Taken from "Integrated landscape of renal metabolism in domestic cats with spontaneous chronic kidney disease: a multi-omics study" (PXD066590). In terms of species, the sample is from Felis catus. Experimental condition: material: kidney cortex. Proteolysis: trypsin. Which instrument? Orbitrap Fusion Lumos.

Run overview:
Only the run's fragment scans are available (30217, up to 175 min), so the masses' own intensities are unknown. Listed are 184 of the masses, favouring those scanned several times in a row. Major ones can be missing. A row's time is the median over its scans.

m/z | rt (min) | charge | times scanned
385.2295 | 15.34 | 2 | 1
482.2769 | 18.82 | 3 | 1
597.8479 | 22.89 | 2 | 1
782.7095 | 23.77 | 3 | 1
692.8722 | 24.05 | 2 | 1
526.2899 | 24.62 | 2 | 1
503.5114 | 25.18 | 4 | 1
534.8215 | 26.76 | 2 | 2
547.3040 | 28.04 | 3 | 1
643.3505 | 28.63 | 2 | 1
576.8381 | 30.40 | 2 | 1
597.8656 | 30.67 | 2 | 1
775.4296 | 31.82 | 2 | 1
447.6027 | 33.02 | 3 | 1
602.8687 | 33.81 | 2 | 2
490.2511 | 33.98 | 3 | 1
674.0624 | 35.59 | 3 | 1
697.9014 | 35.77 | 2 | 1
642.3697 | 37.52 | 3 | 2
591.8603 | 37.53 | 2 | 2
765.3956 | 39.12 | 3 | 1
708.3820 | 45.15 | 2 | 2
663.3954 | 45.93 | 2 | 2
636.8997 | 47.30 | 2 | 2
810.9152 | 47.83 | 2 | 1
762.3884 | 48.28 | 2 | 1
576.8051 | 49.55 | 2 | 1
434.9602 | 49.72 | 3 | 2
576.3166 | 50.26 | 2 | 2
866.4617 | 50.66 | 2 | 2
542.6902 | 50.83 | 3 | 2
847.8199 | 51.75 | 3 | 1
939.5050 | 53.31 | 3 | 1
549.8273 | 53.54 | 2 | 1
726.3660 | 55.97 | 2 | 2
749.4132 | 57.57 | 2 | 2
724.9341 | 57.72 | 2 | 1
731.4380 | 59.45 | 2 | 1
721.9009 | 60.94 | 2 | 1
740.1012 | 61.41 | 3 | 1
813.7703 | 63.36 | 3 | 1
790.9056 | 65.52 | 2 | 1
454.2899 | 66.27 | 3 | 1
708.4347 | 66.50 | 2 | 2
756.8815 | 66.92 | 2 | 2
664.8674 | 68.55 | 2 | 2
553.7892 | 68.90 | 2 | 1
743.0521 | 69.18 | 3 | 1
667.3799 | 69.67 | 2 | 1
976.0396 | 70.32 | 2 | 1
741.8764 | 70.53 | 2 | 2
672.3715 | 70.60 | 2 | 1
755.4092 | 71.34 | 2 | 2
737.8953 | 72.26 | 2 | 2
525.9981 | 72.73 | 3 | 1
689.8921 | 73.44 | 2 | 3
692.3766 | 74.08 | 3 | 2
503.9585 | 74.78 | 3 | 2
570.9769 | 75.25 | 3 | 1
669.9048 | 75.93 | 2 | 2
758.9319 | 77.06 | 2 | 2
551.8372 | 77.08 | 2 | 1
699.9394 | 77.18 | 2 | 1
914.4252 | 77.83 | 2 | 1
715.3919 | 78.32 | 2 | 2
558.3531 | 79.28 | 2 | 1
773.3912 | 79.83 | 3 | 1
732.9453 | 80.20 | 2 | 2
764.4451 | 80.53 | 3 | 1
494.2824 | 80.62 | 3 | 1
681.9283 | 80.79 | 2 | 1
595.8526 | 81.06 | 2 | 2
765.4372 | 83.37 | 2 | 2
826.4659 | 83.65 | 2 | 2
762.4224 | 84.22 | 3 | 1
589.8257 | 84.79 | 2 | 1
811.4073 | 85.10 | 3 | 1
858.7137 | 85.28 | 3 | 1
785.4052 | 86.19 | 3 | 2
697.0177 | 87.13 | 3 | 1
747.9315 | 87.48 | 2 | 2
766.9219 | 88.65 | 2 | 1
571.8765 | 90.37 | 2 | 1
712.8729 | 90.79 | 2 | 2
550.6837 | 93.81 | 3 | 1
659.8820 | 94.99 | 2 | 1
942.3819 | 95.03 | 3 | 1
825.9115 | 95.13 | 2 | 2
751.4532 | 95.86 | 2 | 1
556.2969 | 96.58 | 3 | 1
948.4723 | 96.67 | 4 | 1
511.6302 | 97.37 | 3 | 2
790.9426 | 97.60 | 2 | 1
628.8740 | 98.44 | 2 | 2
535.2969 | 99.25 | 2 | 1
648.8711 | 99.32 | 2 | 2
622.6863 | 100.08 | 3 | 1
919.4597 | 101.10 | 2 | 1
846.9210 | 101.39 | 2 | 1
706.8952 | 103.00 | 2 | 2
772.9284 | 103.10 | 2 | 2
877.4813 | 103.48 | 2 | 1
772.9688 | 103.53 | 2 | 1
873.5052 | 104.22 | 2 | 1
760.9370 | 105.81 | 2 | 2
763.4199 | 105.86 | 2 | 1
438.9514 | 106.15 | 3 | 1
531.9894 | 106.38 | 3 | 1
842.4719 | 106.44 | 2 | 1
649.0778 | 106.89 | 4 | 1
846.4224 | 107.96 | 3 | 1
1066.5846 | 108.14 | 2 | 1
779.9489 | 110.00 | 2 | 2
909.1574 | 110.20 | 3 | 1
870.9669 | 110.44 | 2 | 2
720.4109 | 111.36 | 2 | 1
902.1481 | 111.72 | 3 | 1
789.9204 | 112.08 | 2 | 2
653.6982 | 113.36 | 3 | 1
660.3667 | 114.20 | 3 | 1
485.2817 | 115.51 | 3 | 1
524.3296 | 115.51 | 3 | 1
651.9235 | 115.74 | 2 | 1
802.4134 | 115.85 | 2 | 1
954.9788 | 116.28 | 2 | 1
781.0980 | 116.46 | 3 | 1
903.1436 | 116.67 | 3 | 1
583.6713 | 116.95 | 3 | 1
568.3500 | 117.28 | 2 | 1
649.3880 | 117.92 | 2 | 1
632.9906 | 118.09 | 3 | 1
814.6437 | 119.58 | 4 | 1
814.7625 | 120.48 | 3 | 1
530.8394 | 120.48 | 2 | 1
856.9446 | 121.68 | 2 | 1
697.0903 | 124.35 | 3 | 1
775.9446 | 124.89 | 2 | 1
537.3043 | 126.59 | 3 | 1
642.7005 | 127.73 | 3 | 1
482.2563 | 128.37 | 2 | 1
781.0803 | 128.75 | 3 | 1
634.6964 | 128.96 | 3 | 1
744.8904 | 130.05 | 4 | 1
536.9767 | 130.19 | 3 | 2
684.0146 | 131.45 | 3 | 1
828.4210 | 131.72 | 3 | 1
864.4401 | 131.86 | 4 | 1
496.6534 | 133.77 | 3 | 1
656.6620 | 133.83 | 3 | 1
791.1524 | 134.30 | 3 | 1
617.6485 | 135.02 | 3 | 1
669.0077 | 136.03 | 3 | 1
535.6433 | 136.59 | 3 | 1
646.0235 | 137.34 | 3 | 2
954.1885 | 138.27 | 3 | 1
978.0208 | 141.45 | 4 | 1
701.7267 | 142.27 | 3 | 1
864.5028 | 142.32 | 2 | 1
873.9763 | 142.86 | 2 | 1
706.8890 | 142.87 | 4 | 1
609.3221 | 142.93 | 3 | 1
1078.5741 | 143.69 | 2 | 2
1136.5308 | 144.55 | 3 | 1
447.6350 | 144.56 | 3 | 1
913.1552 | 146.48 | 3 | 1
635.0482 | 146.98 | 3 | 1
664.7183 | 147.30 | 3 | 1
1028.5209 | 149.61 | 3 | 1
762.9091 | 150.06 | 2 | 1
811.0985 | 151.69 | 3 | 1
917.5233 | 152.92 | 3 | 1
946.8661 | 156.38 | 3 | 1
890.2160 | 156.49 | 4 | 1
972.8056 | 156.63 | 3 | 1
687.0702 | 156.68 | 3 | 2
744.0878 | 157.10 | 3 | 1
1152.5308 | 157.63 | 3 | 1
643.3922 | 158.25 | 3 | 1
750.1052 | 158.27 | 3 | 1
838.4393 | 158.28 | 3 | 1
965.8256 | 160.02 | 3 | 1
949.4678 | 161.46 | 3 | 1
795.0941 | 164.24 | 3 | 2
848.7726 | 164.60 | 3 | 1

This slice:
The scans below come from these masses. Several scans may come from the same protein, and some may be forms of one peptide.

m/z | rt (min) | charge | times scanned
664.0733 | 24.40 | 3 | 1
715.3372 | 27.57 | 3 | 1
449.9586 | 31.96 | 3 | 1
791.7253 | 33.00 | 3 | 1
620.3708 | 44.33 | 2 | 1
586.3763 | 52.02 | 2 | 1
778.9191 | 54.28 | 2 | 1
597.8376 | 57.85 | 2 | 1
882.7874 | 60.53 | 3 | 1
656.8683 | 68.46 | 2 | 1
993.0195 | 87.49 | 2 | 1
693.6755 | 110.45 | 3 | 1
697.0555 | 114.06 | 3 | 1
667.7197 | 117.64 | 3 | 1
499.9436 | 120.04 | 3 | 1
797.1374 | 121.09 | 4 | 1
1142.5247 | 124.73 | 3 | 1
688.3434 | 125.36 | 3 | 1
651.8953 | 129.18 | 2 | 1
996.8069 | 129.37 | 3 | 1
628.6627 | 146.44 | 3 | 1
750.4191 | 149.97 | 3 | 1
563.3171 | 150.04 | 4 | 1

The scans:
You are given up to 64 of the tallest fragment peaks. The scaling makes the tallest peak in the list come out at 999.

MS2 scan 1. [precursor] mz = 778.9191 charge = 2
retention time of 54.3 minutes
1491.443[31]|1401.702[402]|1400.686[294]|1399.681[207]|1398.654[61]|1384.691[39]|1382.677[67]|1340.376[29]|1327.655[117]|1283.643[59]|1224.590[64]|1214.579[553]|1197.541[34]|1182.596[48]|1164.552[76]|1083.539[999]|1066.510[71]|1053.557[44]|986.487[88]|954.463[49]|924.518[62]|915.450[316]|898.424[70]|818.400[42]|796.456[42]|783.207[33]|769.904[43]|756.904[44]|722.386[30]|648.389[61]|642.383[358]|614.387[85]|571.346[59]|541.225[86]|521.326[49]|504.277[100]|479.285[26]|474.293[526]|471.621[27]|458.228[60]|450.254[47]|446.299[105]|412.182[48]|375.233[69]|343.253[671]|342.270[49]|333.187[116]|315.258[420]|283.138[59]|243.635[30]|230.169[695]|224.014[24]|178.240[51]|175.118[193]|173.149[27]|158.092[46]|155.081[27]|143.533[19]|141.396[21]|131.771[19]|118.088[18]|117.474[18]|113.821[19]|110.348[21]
Peak identities:
m/z 175.12: y1 +R
m/z 375.23: y3 +TV
m/z 504.28: y4 +E
m/z 818.40: y7 +GQE
m/z 915.45: y8 +P
m/z 458.23: y8++
m/z 986.49: y9 +A
m/z 1083.54: y10 +P
m/z 1214.58: y11 +M
m/z 343.25: b1 +(+229.16)-I
m/z 474.29: b2 +M
m/z 571.35: b3 +P
m/z 642.38: b4 +A
m/z 796.46: b6 +PG
m/z 924.52: b7 +Q
m/z 1053.56: b8 +E
m/z 1182.60: b9 +E
m/z 1283.64: b10 +T
m/z 158.09: y1-NH3
m/z 898.42: y8-NH3
m/z 1066.51: y10-NH3
m/z 315.26: a1
m/z 446.30: a2
m/z 614.39: a4
m/z 769.90: precursor-H2O++
m/z 155.08: int(PG)
m/z 283.14: int(PGQ)
m/z 412.18: int(PGQE)
m/z 541.23: int(PGQEE)
m/z 230.17: intact tag
Hits: {"(+229.16)-IMPAPGQEETVR": "99%"}
Source protein: LIM zinc-binding domain-containing protein (LPP, A0ABI8AAJ6)

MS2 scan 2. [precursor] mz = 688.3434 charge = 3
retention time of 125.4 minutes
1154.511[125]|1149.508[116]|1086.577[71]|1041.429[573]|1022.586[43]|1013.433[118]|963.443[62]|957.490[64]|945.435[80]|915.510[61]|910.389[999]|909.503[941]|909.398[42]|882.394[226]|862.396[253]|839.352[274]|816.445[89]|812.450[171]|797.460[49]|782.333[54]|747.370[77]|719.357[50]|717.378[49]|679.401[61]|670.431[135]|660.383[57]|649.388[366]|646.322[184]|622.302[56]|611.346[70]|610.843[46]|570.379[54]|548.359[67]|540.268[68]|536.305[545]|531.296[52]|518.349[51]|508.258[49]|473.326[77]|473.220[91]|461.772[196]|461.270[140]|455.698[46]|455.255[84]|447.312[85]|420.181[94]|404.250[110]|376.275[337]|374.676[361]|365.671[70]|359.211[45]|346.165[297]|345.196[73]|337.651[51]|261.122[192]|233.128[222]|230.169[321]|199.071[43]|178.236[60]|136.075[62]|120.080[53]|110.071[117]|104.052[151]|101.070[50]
Peak identities:
m/z 376.28: y1 +K(+229.16)
m/z 536.31: y2 +C(+57.02)
m/z 649.39: y3 +I
m/z 812.45: y4 +Y
m/z 909.50: y5 +P
m/z 455.26: y5++
m/z 1022.59: y6 +L
m/z 345.20: b1 +(+229.16)-D
m/z 508.26: b2 +Y
m/z 622.30: b3 +N
m/z 782.33: b4 +C(+57.02)
m/z 839.35: b5 +G
m/z 910.39: b6 +A
m/z 1041.43: b7 +M
m/z 1154.51: b8 +L
m/z 882.39: a6
m/z 1013.43: a7
m/z 233.13: int(PY-CO)
m/z 261.12: int(PY)
m/z 104.05: immonium M
m/z 136.08: immonium Y
m/z 230.17: intact tag
Hits: {"(+229.16)-DYNC(+57.02)GAMLPYIC(+57.02)K(+229.16)": "99%"}
Source protein: C-type lectin domain-containing protein (LOC101081885, A0ABI7VYN0)

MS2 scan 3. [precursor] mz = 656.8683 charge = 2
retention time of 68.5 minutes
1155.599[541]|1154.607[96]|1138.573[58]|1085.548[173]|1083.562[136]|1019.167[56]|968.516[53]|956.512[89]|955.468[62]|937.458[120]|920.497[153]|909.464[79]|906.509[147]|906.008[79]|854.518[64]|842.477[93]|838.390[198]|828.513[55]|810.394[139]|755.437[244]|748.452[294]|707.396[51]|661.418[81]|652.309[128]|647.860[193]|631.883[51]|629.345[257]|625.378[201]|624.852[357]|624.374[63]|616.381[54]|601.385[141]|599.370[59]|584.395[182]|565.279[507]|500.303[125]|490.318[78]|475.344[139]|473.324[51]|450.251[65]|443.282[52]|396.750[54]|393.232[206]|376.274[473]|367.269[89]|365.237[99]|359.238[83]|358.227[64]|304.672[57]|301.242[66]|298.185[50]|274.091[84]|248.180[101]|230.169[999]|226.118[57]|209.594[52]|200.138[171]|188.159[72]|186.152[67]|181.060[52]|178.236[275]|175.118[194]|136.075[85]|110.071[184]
Peak identities:
m/z 376.27: y1 +K(+229.16)
m/z 475.34: y2 +V
m/z 661.42: y3 +W
m/z 748.45: y4 +S
m/z 920.50: y6 +GD
m/z 393.23: b1 +(+229.16)-Y
m/z 450.25: b2 +G
m/z 565.28: b3 +D
m/z 652.31: b4 +S
m/z 838.39: b5 +W
m/z 937.46: b6 +V
m/z 365.24: a1
m/z 810.39: a5
m/z 909.46: a6
m/z 647.86: precursor-H2O++
m/z 136.08: immonium Y
m/z 230.17: intact tag
Hits: {"(+229.16)-YGDSWVK(+229.16)": "99%"}
Source protein: Acetyl-coenzyme A synthetase (ACSS1, A0ABI7VY41)

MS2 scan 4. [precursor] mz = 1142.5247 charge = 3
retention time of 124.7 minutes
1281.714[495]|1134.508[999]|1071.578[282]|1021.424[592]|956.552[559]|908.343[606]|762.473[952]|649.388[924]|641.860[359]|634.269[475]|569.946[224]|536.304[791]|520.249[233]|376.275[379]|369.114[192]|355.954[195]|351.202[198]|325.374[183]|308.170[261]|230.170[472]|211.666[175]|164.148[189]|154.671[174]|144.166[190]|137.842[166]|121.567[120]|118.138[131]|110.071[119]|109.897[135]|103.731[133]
Peak identities:
m/z 376.28: y1 +K(+229.16)
m/z 536.30: y2 +C(+57.02)
m/z 649.39: y3 +L
m/z 762.47: y4 +I
m/z 956.55: y6 +GH
m/z 1071.58: y7 +D
m/z 1281.71: y9 +PL
m/z 634.27: b3 +(+229.16)-C(+57.02)ED
m/z 908.34: b6 +C(+57.02)GG
m/z 1021.42: b7 +L
m/z 1134.51: b8 +L
m/z 308.17: int(GHI)
m/z 520.25: int(PLDGH)
m/z 110.07: immonium H
m/z 230.17: intact tag
Hits: {"(+229.16)-C(+57.02)EDC(+57.02)GGLLSEGDNQGC(+57.02)YPLDGHILC(+57.02)K(+229.16)": "90%"}
Source protein: LIM zinc-binding domain-containing protein (LPP, A0ABI8AAJ6)

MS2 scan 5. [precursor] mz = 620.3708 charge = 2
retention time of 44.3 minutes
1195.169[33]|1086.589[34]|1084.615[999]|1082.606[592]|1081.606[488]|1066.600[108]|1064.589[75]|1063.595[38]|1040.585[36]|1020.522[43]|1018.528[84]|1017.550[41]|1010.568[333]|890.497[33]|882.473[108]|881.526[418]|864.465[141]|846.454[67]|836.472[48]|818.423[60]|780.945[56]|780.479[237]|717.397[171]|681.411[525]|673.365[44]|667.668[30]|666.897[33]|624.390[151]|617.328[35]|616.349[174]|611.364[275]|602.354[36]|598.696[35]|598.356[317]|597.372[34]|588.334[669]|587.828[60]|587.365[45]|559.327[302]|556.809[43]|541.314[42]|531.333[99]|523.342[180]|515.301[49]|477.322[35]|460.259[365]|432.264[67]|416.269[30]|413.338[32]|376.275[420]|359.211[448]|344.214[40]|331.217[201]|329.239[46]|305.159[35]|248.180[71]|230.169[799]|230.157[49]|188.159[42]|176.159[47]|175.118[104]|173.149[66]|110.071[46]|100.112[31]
Peak identities:
m/z 376.28: y1 +K(+229.16)
m/z 523.34: y2 +F
m/z 624.39: y3 +T
m/z 681.41: y4 +G
m/z 780.48: y5 +V
m/z 881.53: y6 +T
m/z 359.21: b1 +(+229.16)-E
m/z 460.26: b2 +T
m/z 559.33: b3 +V
m/z 616.35: b4 +G
m/z 717.40: b5 +T
m/z 864.47: b6 +F
m/z 541.31: b3-H2O
m/z 846.45: b6-H2O
m/z 331.22: a1
m/z 432.26: a2
m/z 531.33: a3
m/z 836.47: a6
m/z 611.36: precursor-H2O++
m/z 230.17: intact tag
Hits: {"(+229.16)-ETVGTFK(+229.16)": "99%"}
Source protein: Branched-chain-amino-acid aminotransferase (BCAT1, A0ABI7XPE7)

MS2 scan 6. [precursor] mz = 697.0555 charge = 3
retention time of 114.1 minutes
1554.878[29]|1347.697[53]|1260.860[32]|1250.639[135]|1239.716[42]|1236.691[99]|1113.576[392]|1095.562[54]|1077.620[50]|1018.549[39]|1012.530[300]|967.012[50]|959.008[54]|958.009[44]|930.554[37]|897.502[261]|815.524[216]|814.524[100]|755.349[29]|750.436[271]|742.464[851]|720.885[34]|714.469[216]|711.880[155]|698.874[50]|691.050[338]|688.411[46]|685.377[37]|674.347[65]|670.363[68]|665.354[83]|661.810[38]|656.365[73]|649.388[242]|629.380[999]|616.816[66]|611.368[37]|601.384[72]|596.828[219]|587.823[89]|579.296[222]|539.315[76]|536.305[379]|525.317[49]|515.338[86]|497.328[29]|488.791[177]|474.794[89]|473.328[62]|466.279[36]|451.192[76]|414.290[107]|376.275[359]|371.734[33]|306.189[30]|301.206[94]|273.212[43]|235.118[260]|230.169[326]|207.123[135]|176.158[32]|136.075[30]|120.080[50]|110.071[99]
Peak identities:
m/z 376.28: y1 +K(+229.16)
m/z 536.31: y2 +C(+57.02)
m/z 649.39: y3 +L
m/z 750.44: y4 +T
m/z 897.50: y5 +F
m/z 1012.53: y6 +D
m/z 1113.58: y7 +T
m/z 1250.64: y8 +H
m/z 1347.70: y9 +P
m/z 674.35: y9++
m/z 301.21: b1 +(+229.16)-A
m/z 414.29: b2 +L
m/z 515.34: b3 +T
m/z 629.38: b4 +N
m/z 742.46: b5 +L
m/z 488.79: b7++ +PH
m/z 1077.62: b8 +T
m/z 539.32: b8++
m/z 596.83: b9++ +D
m/z 670.36: b10++ +F
m/z 720.89: b11++ +T
m/z 1095.56: y7-H2O
m/z 616.82: y8-H2O++
m/z 497.33: b3-H2O
m/z 611.37: b4-H2O
m/z 587.82: b9-H2O++
m/z 711.88: b11-H2O++
m/z 273.21: a1
m/z 601.38: a4
m/z 714.47: a5
m/z 691.05: precursor-H2O+++
m/z 207.12: int(PH-CO)
m/z 235.12: int(PH)
m/z 451.19: int(PHTD)
m/z 110.07: immonium H
m/z 120.08: immonium F
m/z 230.17: intact tag
Hits: {"(+229.16)-ALTNLPHTDFTLC(+57.02)K(+229.16)": "99%"}
Source protein: Eukaryotic translation initiation factor 3 subunit K (EIF3K, A0ABI8AC69)

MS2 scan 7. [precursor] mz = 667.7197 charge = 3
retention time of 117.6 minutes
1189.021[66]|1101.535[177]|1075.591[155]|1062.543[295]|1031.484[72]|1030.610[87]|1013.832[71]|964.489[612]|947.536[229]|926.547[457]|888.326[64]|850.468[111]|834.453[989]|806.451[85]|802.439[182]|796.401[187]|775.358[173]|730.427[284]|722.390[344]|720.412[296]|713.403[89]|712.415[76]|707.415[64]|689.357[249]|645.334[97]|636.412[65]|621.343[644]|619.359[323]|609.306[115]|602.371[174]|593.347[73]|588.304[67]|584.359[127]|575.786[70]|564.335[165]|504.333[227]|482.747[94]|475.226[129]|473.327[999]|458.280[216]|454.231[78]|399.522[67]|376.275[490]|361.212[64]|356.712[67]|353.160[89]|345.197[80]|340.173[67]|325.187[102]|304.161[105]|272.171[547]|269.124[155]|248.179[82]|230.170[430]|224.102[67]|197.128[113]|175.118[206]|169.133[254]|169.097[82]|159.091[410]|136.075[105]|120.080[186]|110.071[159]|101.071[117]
Peak identities: no assignments
Hits: unknown

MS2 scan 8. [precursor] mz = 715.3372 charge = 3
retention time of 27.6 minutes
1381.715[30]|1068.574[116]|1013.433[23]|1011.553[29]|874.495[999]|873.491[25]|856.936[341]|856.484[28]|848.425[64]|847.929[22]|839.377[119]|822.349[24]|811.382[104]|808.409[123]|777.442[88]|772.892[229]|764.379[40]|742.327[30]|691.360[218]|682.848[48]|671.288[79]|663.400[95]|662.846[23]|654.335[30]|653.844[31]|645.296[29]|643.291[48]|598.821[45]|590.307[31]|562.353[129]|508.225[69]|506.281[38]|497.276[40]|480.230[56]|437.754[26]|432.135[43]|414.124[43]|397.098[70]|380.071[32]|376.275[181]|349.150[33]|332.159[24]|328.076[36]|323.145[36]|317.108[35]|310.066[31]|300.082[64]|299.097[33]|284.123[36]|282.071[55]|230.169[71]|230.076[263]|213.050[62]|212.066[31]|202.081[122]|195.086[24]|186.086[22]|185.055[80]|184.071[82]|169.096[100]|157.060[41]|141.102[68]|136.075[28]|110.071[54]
Peak identities:
m/z 376.28: y1 +K(+229.16)
m/z 562.35: y2 +W
m/z 663.40: y3 +T
m/z 777.44: y4 +N
m/z 874.50: y5 +P
m/z 437.75: y5++
m/z 1011.55: y6 +H
m/z 506.28: y6++
m/z 1068.57: y7 +G
m/z 598.82: y8++ +Q
m/z 662.85: y9++ +Q
m/z 1381.72: y10 +G
m/z 691.36: y10++
m/z 772.89: y11++ +Y
m/z 808.41: y12++ +A
m/z 856.94: y13++ +P
m/z 230.08: b2 +ND
m/z 317.11: b3 +S
m/z 432.14: b4 +D
m/z 856.48: y5-H2O
m/z 497.28: y6-H2O++
m/z 590.31: y8-NH3++
m/z 653.84: y9-H2O++
m/z 654.34: y9-NH3++
m/z 682.85: y10-NH3++
m/z 764.38: y11-NH3++
m/z 847.93: y13-H2O++
m/z 848.43: y13-NH3++
m/z 212.07: b2-H2O
m/z 213.05: b2-NH3
m/z 299.10: b3-H2O
m/z 300.08: b3-NH3
m/z 414.12: b4-H2O
m/z 202.08: a2
m/z 141.10: int(PA-CO)
m/z 169.10: int(PA)
m/z 186.09: int(GQ)
m/z 195.09: int(GH)
m/z 284.12: int(DPA)
m/z 323.15: int(QGH)
m/z 332.16: int(PAY)
m/z 349.15: int(YGQ)
m/z 645.30: int(PAYGQQ)
m/z 110.07: immonium H
m/z 136.08: immonium Y
m/z 230.17: intact tag
Hits: {"NDSDPAYGQQGHPNTWK(+229.16)": "99%"}
Source protein: LIM zinc-binding domain-containing protein (LPP, A0ABI8AAJ6)

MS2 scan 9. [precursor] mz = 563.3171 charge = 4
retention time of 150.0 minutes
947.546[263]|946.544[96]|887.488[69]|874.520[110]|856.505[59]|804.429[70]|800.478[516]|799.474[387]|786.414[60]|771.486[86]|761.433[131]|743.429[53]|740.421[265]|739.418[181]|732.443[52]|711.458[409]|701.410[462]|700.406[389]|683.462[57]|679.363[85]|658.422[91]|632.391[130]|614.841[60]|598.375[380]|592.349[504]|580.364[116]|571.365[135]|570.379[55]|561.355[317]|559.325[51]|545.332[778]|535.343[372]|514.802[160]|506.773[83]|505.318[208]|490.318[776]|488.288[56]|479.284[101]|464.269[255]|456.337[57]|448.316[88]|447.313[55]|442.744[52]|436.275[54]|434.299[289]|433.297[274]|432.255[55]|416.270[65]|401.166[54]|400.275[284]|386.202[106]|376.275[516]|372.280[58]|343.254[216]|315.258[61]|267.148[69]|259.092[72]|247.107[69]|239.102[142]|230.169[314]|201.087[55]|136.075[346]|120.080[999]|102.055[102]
Peak identities:
m/z 376.28: y1 +K(+229.16)
m/z 433.30: y2 +G
m/z 490.32: y3 +G
m/z 561.36: y4 +A
m/z 632.39: y5 +A
m/z 761.43: y6 +E
m/z 343.25: b1 +(+229.16)-L
m/z 598.38: b4 +PGT
m/z 711.46: b5 +I
m/z 874.52: b6 +Y
m/z 416.27: y2-NH3
m/z 743.43: y6-H2O
m/z 679.36: y12-H2O++
m/z 580.36: b4-H2O
m/z 856.51: b6-H2O
m/z 315.26: a1
m/z 570.38: a4
m/z 683.46: a5
m/z 401.17: int(AAEE)
m/z 102.06: immonium E
m/z 136.08: immonium Y
m/z 230.17: intact tag
Hits: {"(+229.16)-LPGTIYTAAEEIEAAGGK(+229.16) via the M+1 peak": "99%"}
Source protein: Hydroxysteroid dehydrogenase-like protein 2 (HSDL2, A0ABI7WY11)

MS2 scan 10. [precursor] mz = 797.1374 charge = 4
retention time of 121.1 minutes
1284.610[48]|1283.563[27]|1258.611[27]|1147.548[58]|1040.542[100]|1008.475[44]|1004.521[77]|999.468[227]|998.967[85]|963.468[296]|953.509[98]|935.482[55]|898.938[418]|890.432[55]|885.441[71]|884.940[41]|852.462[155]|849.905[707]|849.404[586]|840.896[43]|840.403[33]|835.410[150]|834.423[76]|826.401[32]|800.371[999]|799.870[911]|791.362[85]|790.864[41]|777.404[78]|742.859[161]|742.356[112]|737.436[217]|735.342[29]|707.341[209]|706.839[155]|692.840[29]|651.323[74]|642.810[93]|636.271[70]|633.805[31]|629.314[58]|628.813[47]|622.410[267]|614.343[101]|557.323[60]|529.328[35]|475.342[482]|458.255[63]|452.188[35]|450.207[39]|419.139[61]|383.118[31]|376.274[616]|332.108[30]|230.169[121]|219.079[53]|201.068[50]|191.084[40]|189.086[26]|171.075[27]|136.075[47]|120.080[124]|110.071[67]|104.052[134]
Peak identities:
m/z 376.27: y1 +K(+229.16)
m/z 475.34: y2 +V
m/z 622.41: y3 +F
m/z 737.44: y4 +D
m/z 852.46: y5 +D
m/z 953.51: y6 +T
m/z 1040.54: y7 +S
m/z 1258.61: y9 +SM
m/z 458.26: b3 +(+229.16)-GGN
m/z 557.32: b4 +V
m/z 614.34: b5 +G
m/z 777.40: b6 +Y
m/z 834.42: b7 +G
m/z 963.47: b8 +E
m/z 1147.55: b10 +PS
m/z 1284.61: b11 +H
m/z 642.81: b11++
m/z 706.84: b12++ +Q
m/z 742.36: b13++ +A
m/z 799.87: b14++ +D
m/z 849.40: b15++ +V
m/z 898.94: b16++ +V
m/z 633.81: b11-H2O++
m/z 790.86: b14-H2O++
m/z 791.36: b14-NH3++
m/z 840.40: b15-H2O++
m/z 840.90: b15-NH3++
m/z 890.43: b16-NH3++
m/z 998.97: b18-H2O++
m/z 999.47: b18-NH3++
m/z 529.33: a4
m/z 171.08: int(ST-H2O)
m/z 189.09: int(ST)
m/z 191.08: int(MS-CO)
m/z 201.07: int(MS-H2O)
m/z 219.08: int(MS)
m/z 332.11: int(TDD)
m/z 419.14: int(STDD)
m/z 450.21: int(PSHQ)
m/z 452.19: int(HQAD)
m/z 636.27: int(PSHQAD)
m/z 104.05: immonium M
m/z 110.07: immonium H
m/z 120.08: immonium F
m/z 136.08: immonium Y
m/z 230.17: intact tag
m/z 707.34: b12++ isotope
m/z 742.86: b13++ isotope
m/z 800.37: b14++ isotope
m/z 849.91: b15++ isotope
Hits: {"(+229.16)-GGNVGYGEPSHQADVVMSMSTDDFVK(+229.16)": "99%"}
Source protein: Hydroxysteroid dehydrogenase-like protein 2 (HSDL2, A0ABI7WY11)

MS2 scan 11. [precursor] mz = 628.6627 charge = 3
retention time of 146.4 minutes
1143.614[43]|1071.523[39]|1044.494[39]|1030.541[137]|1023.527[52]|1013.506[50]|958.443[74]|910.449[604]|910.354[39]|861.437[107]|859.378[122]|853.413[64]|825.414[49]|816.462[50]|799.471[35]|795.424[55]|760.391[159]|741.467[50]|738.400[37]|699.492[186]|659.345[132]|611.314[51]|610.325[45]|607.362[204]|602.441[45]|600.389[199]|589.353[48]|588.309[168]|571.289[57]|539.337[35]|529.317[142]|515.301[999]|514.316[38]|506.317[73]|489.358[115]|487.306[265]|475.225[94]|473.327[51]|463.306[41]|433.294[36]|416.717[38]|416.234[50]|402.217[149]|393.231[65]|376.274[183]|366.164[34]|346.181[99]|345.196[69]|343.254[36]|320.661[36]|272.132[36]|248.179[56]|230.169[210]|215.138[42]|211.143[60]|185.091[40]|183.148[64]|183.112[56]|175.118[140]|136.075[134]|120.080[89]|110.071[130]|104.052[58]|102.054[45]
Peak identities:
m/z 175.12: y1 +R
m/z 346.18: y3 +GN
m/z 475.23: y4 +E
m/z 588.31: y5 +L
m/z 659.35: y6 +A
m/z 760.39: y7 +T
m/z 861.44: y8 +T
m/z 393.23: b1 +(+229.16)-Y
m/z 506.32: b2 +L
m/z 607.36: b3 +T
m/z 738.40: b4 +M
m/z 795.42: b5 +G
m/z 910.45: b6 +D
m/z 1023.53: b7 +L
m/z 272.13: y2-NH3
m/z 589.35: b3-H2O
m/z 102.05: immonium E
m/z 104.05: immonium M
m/z 136.08: immonium Y
m/z 230.17: intact tag
Hits: {"(+229.16)-YLTMGDLTTALEGNR": "99%"}
Source protein: Branched-chain-amino-acid aminotransferase (BCAT1, A0ABI7XPE7)

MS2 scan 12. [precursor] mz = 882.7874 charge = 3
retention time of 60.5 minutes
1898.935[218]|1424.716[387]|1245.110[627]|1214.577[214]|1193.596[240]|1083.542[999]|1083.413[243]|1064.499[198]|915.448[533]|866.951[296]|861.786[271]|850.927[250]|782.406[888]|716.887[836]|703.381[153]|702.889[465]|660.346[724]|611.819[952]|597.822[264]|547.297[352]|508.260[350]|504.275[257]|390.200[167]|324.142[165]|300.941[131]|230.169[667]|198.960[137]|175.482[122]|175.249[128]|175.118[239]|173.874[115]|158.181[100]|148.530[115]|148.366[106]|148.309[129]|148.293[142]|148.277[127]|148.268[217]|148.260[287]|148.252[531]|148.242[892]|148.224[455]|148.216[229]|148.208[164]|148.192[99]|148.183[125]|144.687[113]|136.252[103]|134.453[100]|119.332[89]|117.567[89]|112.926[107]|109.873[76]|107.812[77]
Relative to scan 1, the neutral mass is about 1089.52 Da heavier. Shared peaks include scan 1's y1, y4, y8, y10 and y11.
Peak identities:
m/z 175.12: y1 +R
m/z 504.28: y4 +ETV
m/z 915.45: y8
m/z 1083.54: y10 +PA
m/z 1214.58: y11 +M
m/z 1424.72: y13 +PI
m/z 390.20: b1 +(+229.16)-C(+57.02)
m/z 547.30: b5++
m/z 611.82: b6++ +E
m/z 660.35: b7++ +P
m/z 716.89: b8++ +I
m/z 782.41: b9++ +M
m/z 230.17: intact tag
Hits: {"(+229.16)-C(+57.02)SVC(+57.02)K(+229.16)EPIMPAPGQEETVR": "99%"}
Source protein: LIM zinc-binding domain-containing protein (LPP, A0ABI8AAJ6)

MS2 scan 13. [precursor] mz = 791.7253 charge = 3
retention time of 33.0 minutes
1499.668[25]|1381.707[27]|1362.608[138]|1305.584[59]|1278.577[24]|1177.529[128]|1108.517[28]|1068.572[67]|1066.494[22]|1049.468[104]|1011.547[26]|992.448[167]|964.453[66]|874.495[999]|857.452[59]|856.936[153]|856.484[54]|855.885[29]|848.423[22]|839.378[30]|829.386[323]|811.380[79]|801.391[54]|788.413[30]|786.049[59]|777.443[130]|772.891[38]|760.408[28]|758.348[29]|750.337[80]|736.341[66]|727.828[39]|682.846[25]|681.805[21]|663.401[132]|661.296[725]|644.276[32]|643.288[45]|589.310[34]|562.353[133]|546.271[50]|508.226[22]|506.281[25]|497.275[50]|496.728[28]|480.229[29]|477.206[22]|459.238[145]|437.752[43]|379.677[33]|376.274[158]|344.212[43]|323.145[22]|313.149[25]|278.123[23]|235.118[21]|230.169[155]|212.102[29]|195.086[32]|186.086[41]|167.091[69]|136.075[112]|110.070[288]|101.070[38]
Compared with scan 8, the neutral mass is about 229.16 Da heavier. Shared peaks include that scan's y5, y5++, y6, y6++, y7, y10, y11++ and y13++. Moved by the same mass: that scan's b2 to 459.24, b3 to 546.27, b4 to 661.30.
Peak identities:
m/z 376.27: y1 +K(+229.16)
m/z 562.35: y2 +W
m/z 663.40: y3 +T
m/z 777.44: y4 +N
m/z 874.50: y5 +P
m/z 437.75: y5++
m/z 1011.55: y6 +H
m/z 506.28: y6++
m/z 1068.57: y7 +G
m/z 1381.71: y10 +GQQ
m/z 772.89: y11++ +Y
m/z 856.94: y13++ +PA
m/z 344.21: b1 +(+229.16)-N
m/z 459.24: b2 +D
m/z 546.27: b3 +S
m/z 661.30: b4 +D
m/z 758.35: b5 +P
m/z 829.39: b6 +A
m/z 992.45: b7 +Y
m/z 1049.47: b8 +G
m/z 1177.53: b9 +Q
m/z 1305.58: b10 +Q
m/z 1362.61: b11 +G
m/z 1499.67: b12 +H
m/z 750.34: b12++
m/z 855.89: b14++ +PN
m/z 856.48: y5-H2O
m/z 497.28: y6-H2O++
m/z 682.85: y10-NH3++
m/z 848.42: y13-NH3++
m/z 643.29: b4-H2O
m/z 644.28: b4-NH3
m/z 811.38: b6-H2O
m/z 801.39: a6
m/z 964.45: a7
m/z 786.05: precursor-NH3+++
m/z 167.09: int(GH-CO)
m/z 186.09: int(GQ)
m/z 195.09: int(GH)
m/z 212.10: int(PN)
m/z 235.12: int(HP)
m/z 313.15: int(PNT)
m/z 323.15: int(QGH)
m/z 477.21: int(YGQQ)
m/z 101.07: immonium Q
m/z 110.07: immonium H
m/z 136.08: immonium Y
m/z 230.17: intact tag
Hits: {"(+229.16)-NDSDPAYGQQGHPNTWK(+229.16)": "99%"}
Source protein: LIM zinc-binding domain-containing protein (LPP, A0ABI8AAJ6)

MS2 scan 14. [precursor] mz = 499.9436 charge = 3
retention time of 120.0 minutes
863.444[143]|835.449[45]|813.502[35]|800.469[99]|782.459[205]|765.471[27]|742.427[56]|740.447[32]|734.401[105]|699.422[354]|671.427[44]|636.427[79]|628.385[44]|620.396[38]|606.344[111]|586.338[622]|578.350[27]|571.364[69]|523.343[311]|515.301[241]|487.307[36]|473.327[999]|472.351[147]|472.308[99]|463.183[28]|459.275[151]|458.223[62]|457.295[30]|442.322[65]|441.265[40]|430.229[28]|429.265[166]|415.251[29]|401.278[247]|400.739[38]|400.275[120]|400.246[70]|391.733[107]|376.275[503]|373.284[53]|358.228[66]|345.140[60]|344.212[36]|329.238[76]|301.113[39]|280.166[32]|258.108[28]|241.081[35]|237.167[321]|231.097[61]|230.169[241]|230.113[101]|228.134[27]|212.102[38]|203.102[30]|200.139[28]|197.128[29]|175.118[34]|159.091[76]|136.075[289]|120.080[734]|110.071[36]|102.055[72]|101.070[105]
Peak identities:
m/z 376.28: y1 +K(+229.16)
m/z 473.33: y2 +P
m/z 237.17: y2++
m/z 620.40: y3 +F
m/z 231.10: b2 +TE
m/z 345.14: b3 +N
m/z 458.22: b4 +L
m/z 203.10: a2
m/z 430.23: a4
m/z 102.06: immonium E
m/z 120.08: immonium F
m/z 136.08: immonium Y
m/z 230.17: intact tag
Hits: {"TENLLGSYFPK(+229.16)": "99%"}
Source protein: Proteasome activator complex subunit 1 (PSME1, A0ABI7ZZE2)

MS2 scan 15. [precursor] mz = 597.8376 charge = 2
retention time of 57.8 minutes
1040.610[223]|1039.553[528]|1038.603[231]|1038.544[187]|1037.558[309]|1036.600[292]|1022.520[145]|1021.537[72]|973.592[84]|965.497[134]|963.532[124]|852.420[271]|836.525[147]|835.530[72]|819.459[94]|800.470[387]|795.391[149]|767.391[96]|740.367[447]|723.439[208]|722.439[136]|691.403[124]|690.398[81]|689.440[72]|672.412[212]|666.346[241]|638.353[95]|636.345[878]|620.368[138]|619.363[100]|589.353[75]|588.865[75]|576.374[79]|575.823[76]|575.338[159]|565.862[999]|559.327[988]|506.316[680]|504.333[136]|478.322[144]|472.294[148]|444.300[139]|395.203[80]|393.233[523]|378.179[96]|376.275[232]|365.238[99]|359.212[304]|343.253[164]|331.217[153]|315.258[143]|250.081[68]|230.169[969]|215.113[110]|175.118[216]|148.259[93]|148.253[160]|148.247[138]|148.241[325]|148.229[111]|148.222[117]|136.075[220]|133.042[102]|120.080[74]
Peak identities:
m/z 175.12: y1 +R
m/z 395.20: y3 +YG
m/z 636.35: y5 +IQ
m/z 852.42: y7 +TD
m/z 343.25: b1 +(+229.16)-L
m/z 444.30: b2 +T
m/z 559.33: b3 +D
m/z 672.41: b4 +I
m/z 800.47: b5 +Q
m/z 963.53: b6 +Y
m/z 215.11: y2-NH3
m/z 378.18: y3-NH3
m/z 315.26: a1
m/z 136.08: immonium Y
m/z 230.17: intact tag
Hits: {"(+229.16)-LTDIQYGR": "99%"}
Source protein: Branched-chain-amino-acid aminotransferase (BCAT1, A0ABI7XPE7)

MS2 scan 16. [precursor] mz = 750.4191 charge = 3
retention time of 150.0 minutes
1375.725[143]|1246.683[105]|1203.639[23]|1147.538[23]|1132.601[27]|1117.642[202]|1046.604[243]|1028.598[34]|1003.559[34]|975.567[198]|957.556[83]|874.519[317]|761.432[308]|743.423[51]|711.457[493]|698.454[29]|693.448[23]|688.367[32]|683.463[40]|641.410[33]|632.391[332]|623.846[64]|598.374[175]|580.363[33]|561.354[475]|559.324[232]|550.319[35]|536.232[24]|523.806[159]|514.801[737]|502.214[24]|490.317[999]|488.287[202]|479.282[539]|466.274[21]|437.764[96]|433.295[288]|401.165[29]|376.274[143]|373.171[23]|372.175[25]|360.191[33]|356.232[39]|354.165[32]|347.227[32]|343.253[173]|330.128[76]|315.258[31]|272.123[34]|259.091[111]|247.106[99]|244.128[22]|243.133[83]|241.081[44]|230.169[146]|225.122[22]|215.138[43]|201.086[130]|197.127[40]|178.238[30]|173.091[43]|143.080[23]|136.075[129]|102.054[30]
Peak identities:
m/z 376.27: y1 +K(+229.16)
m/z 433.30: y2 +G
m/z 490.32: y3 +G
m/z 561.35: y4 +A
m/z 632.39: y5 +A
m/z 761.43: y6 +E
m/z 437.76: y7++ +I
m/z 1003.56: y8 +E
m/z 1132.60: y9 +E
m/z 1203.64: y10 +A
m/z 688.37: y12++ +TA
m/z 343.25: b1 +(+229.16)-L
m/z 598.37: b4 +PGT
m/z 711.46: b5 +I
m/z 874.52: b6 +Y
m/z 975.57: b7 +T
m/z 1046.60: b8 +A
m/z 1117.64: b9 +A
m/z 1246.68: b10 +E
m/z 1375.73: b11 +E
m/z 743.42: y6-H2O
m/z 580.36: b4-H2O
m/z 693.45: b5-H2O
m/z 957.56: b7-H2O
m/z 1028.60: b8-H2O
m/z 315.26: a1
m/z 683.46: a5
m/z 143.08: int(AA)
m/z 173.09: int(TA)
m/z 197.13: int(TI-H2O)
m/z 201.09: int(AE)
m/z 215.14: int(TI)
m/z 225.12: int(EI-H2O)
m/z 241.08: int(EE-H2O)
m/z 243.13: int(EI)
m/z 244.13: int(TAA)
m/z 259.09: int(EE)
m/z 272.12: int(AAE)
m/z 330.13: int(AEE)
m/z 354.17: int(EEI-H2O)
m/z 372.18: int(EEI)
m/z 373.17: int(TAAE)
m/z 401.17: int(AAEE)
m/z 102.05: immonium E
m/z 136.08: immonium Y
m/z 230.17: intact tag
Hits: {"(+229.16)-LPGTIYTAAEEIEAAGGK(+229.16)": "99%"}
Source protein: Hydroxysteroid dehydrogenase-like protein 2 (HSDL2, A0ABI7WY11)

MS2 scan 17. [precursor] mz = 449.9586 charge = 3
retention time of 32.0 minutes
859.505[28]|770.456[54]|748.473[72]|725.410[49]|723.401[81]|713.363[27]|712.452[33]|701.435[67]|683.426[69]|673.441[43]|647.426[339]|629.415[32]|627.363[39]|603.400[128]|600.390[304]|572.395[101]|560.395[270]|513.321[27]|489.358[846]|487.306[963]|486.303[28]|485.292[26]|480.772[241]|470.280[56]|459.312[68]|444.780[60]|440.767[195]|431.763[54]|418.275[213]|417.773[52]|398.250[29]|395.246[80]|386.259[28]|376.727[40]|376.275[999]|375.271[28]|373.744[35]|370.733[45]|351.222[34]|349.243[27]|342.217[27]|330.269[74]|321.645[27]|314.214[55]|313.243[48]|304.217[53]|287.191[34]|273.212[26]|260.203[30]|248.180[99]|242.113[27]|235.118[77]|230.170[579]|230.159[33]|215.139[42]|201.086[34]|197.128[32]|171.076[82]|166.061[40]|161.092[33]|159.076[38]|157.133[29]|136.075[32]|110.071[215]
Peak identities:
m/z 376.28: y1 +K(+229.16)
m/z 489.36: y2 +L
m/z 560.40: y3 +A
m/z 647.43: y4 +S
m/z 748.47: y5 +T
m/z 487.31: b2 +K(+229.16)E
m/z 600.39: b3 +L
m/z 701.44: b4 +T
m/z 351.22: b4++
m/z 859.51: b6 +SA
m/z 629.42: y4-H2O
m/z 470.28: b2-NH3
m/z 683.43: b4-H2O
m/z 342.22: b4-H2O++
m/z 770.46: b5-H2O
m/z 330.27: a1
m/z 459.31: a2
m/z 572.40: a3
m/z 673.44: a4
m/z 159.08: int(SA)
m/z 197.13: int(LT-H2O)
m/z 215.14: int(LT)
m/z 230.17: intact tag
Hits: {"K(+229.16)ELTSALK(+229.16)": "70%", "(+229.16)-KELTSALK(+229.16)": "20%"}
The site of the modification is ambiguous.
Source protein: Annexin (ANXA2, A0ABI8A2I2)

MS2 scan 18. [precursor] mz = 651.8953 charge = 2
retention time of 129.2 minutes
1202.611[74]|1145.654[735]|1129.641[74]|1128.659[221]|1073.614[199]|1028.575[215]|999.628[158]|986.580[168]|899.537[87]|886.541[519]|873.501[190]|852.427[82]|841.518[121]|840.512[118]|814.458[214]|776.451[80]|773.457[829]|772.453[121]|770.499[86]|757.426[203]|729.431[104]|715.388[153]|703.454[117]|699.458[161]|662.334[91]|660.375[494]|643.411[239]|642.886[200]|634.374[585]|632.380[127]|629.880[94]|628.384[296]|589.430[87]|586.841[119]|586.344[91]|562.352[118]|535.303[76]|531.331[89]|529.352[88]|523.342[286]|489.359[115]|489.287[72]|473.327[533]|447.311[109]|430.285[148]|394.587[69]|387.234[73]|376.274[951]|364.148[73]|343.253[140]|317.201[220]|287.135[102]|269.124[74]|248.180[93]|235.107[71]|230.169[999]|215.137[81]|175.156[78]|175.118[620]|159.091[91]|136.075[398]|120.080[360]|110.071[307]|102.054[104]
Peak identities:
m/z 175.12: y1 +R
m/z 643.41: y5
m/z 772.45: y6 +E
m/z 873.50: y7 +T
m/z 986.58: y8 +L
m/z 317.20: b1 +(+229.16)-S
m/z 430.29: b2 +L
m/z 531.33: b3 +T
m/z 660.38: b4 +E
m/z 773.46: b5 +I
m/z 886.54: b6 +L
m/z 999.63: b7 +L
m/z 1128.66: b8 +E
m/z 287.14: y2-NH3
m/z 632.38: a4
m/z 642.89: precursor-H2O++
m/z 102.05: immonium E
m/z 230.17: intact tag
Hits: {"(+229.16)-SLTEILLER": "99%"}
Source protein: Band 7 domain-containing protein (NPHS2, A0ABI7WGR5)

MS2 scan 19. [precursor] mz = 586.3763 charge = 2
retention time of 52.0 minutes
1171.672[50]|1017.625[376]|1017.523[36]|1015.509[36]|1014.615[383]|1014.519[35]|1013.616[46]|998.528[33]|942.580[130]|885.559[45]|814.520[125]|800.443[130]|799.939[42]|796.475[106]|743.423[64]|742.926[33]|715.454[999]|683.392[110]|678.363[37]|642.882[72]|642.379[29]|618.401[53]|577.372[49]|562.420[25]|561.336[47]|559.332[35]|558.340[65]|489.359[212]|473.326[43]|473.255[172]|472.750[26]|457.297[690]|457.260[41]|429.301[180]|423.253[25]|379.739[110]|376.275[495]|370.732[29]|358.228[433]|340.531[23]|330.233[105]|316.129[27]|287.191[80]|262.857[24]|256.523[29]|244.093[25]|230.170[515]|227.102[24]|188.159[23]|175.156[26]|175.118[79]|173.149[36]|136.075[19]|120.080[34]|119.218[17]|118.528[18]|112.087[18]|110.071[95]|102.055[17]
Peak identities:
m/z 376.28: y1 +K(+229.16)
m/z 489.36: y2 +L
m/z 618.40: y3 +E
m/z 715.45: y4 +P
m/z 814.52: y5 +V
m/z 885.56: y6 +A
m/z 287.19: b1 +(+229.16)-G
m/z 358.23: b2 +A
m/z 457.30: b3 +V
m/z 683.39: b5 +PE
m/z 796.48: b6 +L
m/z 330.23: a2
m/z 429.30: a3
m/z 577.37: precursor-H2O++
m/z 227.10: int(PE)
m/z 102.06: immonium E
m/z 230.17: intact tag
Hits: {"(+229.16)-GAVPELK(+229.16)": "99%"}
Source protein: Hydroxysteroid dehydrogenase-like protein 2 (HSDL2, A0ABI7WY11)

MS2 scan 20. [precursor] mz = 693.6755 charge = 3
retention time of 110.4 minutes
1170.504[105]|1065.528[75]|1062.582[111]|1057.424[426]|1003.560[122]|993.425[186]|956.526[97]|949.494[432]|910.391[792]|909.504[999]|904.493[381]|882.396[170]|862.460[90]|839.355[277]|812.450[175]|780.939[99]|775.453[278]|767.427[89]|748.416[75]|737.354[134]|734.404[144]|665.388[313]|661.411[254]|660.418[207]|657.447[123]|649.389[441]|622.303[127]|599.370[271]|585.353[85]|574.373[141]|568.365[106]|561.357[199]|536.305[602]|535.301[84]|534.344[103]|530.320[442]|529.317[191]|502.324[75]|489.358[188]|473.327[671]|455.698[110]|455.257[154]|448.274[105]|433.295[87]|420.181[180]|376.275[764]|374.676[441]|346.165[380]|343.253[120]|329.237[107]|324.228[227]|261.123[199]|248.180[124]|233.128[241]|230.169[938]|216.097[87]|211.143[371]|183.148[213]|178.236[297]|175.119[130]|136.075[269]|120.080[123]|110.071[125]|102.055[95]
Relative to scan 2, the neutral mass is about 16.00 Da heavier. Shared peaks include scan 2's b5, b6, y1, y2, y3, y4, y5 and y5++. Moved by the same mass: scan 2's b7 to 1057.42, b8 to 1170.50.
Peak identities:
m/z 376.28: y1 +K(+229.16)
m/z 536.31: y2 +C(+57.02)
m/z 649.39: y3 +I
m/z 812.45: y4 +Y
m/z 909.50: y5 +P
m/z 455.26: y5++
m/z 622.30: b3 +(+229.16)-DYN
m/z 839.36: b5 +C(+57.02)G
m/z 910.39: b6 +A
m/z 1057.42: b7 +M(+15.99)
m/z 1170.50: b8 +L
m/z 993.43: b7-CH4SO
m/z 882.40: a6
m/z 136.08: immonium Y
m/z 230.17: intact tag
Hits: {"(+229.16)-DYNC(+57.02)GAM(+15.99)LPYIC(+57.02)K(+229.16)": "99%"}
Source protein: C-type lectin domain-containing protein (LOC101081885, A0ABI7VYN0)

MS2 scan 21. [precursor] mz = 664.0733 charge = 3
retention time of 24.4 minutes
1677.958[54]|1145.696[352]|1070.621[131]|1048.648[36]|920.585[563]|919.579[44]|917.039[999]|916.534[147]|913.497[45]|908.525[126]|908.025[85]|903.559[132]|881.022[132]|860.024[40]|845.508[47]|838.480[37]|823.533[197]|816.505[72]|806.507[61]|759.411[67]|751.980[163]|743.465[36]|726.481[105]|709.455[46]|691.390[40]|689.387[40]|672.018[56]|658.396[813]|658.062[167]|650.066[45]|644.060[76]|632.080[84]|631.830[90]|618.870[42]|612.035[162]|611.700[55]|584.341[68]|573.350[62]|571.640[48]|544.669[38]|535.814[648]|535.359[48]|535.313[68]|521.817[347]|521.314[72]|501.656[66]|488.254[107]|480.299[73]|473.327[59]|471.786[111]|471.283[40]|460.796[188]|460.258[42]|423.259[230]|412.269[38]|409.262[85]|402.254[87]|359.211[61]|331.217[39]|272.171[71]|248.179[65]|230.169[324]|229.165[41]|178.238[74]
Peak identities:
m/z 272.17: y2 +PR
m/z 726.48: y4 +PK(+229.16)
m/z 823.53: y5 +P
m/z 412.27: y5++
m/z 920.59: y6 +P
m/z 460.80: y6++
m/z 1048.65: y7 +Q
m/z 1145.70: y8 +P
m/z 573.35: y8++
m/z 751.98: y9++ +K(+229.16)
m/z 501.66: y9+++
m/z 816.51: y10++ +E
m/z 544.67: y10+++
m/z 359.21: b1 +(+229.16)-E
m/z 488.25: b2 +E
m/z 845.51: b3 +K(+229.16)
m/z 423.26: b3++
m/z 471.79: b4++ +P
m/z 1070.62: b5 +Q
m/z 535.81: b5++
m/z 584.34: b6++ +P
m/z 860.02: b9++ +PPK(+229.16)
m/z 709.46: y4-NH3
m/z 806.51: y5-NH3
m/z 903.56: y6-NH3
m/z 743.47: y9-NH3++
m/z 331.22: a1
m/z 460.26: a2
m/z 658.06: precursor-H2O+++
m/z 658.40: precursor-NH3+++
m/z 230.17: intact tag
Hits: {"(+229.16)-EEK(+229.16)PQPPPK(+229.16)PR": "99%"}
Source protein: Hydroxysteroid dehydrogenase-like protein 2 (HSDL2, A0ABI7WY11)

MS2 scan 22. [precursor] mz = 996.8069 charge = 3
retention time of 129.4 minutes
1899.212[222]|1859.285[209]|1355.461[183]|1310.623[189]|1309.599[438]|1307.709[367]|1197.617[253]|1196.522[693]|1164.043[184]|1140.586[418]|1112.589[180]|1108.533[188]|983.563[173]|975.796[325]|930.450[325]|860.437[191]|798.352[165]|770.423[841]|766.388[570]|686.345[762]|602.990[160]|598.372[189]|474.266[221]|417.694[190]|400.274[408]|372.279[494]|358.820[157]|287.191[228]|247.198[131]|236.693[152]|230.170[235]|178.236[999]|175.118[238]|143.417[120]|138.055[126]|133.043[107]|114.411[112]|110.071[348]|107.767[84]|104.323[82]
Peak identities:
m/z 175.12: y1 +R
m/z 766.39: y5
m/z 1196.52: y9
m/z 1309.60: y10 +L
m/z 287.19: b1 +(+229.16)-G
m/z 400.27: b2 +L
m/z 598.37: b4 +PT
m/z 770.42: b6 +GD
m/z 930.45: b7 +C(+57.02)
m/z 1140.59: b9 +PL
m/z 1197.62: b10 +G
m/z 372.28: a2
m/z 1112.59: a9
m/z 110.07: immonium H
m/z 133.04: immonium C(cam)
m/z 230.17: intact tag
Hits: {"(+229.16)-GLPTGDC(+57.02)PLGPM(+15.99)THLGEEDWLYER": "90%"}
Source protein: pyridoxal 5'-phosphate synthase (PNPO, A0ABI8AJ43)

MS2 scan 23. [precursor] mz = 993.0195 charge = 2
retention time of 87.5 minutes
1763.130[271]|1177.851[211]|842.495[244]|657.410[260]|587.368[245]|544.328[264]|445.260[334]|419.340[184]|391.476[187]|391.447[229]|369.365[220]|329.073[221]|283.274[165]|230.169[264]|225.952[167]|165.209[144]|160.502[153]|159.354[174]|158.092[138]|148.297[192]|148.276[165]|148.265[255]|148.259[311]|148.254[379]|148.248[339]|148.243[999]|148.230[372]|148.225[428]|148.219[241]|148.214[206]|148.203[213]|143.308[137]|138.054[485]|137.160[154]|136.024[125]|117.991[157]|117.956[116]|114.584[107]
Peak identities:
m/z 445.26: b3 +(+229.16)-GSA
m/z 544.33: b4 +V
m/z 657.41: b5 +L
m/z 842.50: b7 +GQ
m/z 158.09: y1-NH3
m/z 230.17: intact tag
Hits: {"(+229.16)-GSAVLGQYQAYSEQVR": "90%"}
Source protein: Hexose-6-phosphate dehydrogenase/glucose 1-dehydrogenase (H6PD, A0ABI8AH70)

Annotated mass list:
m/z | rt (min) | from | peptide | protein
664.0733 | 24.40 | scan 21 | (+229.16)-EEK(+229.16)PQPPPK(+229.16)PR | HSDL2
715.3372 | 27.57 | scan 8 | NDSDPAYGQQGHPNTWK(+229.16) | LPP
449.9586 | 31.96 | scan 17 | K(+229.16)ELTSALK(+229.16) (site uncertain) | ANXA2
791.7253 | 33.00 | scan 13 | (+229.16)-NDSDPAYGQQGHPNTWK(+229.16) | LPP
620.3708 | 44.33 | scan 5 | (+229.16)-ETVGTFK(+229.16) | BCAT1
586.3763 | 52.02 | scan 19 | (+229.16)-GAVPELK(+229.16) | HSDL2
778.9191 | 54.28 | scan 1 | (+229.16)-IMPAPGQEETVR | LPP
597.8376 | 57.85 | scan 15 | (+229.16)-LTDIQYGR | BCAT1
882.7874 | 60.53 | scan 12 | (+229.16)-C(+57.02)SVC(+57.02)K(+229.16)EPIMPAPGQEETVR | LPP
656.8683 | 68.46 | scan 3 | (+229.16)-YGDSWVK(+229.16) | ACSS1
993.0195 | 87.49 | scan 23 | (+229.16)-GSAVLGQYQAYSEQVR | H6PD
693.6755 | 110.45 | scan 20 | (+229.16)-DYNC(+57.02)GAM(+15.99)LPYIC(+57.02)K(+229.16) | C-type lectin domain-containing protein (A0ABI7VYN0)
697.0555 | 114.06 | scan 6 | (+229.16)-ALTNLPHTDFTLC(+57.02)K(+229.16) | EIF3K
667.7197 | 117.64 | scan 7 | no label | -
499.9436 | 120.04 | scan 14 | TENLLGSYFPK(+229.16) | PSME1
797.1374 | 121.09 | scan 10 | (+229.16)-GGNVGYGEPSHQADVVMSMSTDDFVK(+229.16) | HSDL2
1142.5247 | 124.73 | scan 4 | (+229.16)-C(+57.02)EDC(+57.02)GGLLSEGDNQGC(+57.02)YPLDGHILC(+57.02)K(+229.16) | LPP
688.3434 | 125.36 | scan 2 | (+229.16)-DYNC(+57.02)GAMLPYIC(+57.02)K(+229.16) | C-type lectin domain-containing protein (A0ABI7VYN0)
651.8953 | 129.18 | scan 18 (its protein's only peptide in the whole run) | (+229.16)-SLTEILLER | NPHS2 (rests on one peptide)
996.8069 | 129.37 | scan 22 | (+229.16)-GLPTGDC(+57.02)PLGPM(+15.99)THLGEEDWLYER | PNPO
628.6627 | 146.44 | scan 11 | (+229.16)-YLTMGDLTTALEGNR | BCAT1
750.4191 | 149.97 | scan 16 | (+229.16)-LPGTIYTAAEEIEAAGGK(+229.16) | HSDL2
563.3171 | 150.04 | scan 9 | (+229.16)-LPGTIYTAAEEIEAAGGK(+229.16) via the M+1 peak | HSDL2

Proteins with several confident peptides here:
- Scans 1, 4, 8, 12 and 13: 4 peptides of LIM zinc-binding domain-containing protein (LPP, A0ABI8AAJ6). These scans cover residues 336-352, 561-579 and 594-619 of its 637 residues.
- Scans 5, 11 and 15: 3 peptides of Branched-chain-amino-acid aminotransferase (BCAT1, A0ABI7XPE7). These scans cover residues 91-97, 381-395 and 440-447 of its 457 residues.
- Scans 9, 10, 16, 19 and 21: 4 peptides of Hydroxysteroid dehydrogenase-like protein 2 (HSDL2, A0ABI7WY11). These scans cover residues 50-67, 289-306 and 353-378 of its 418 residues.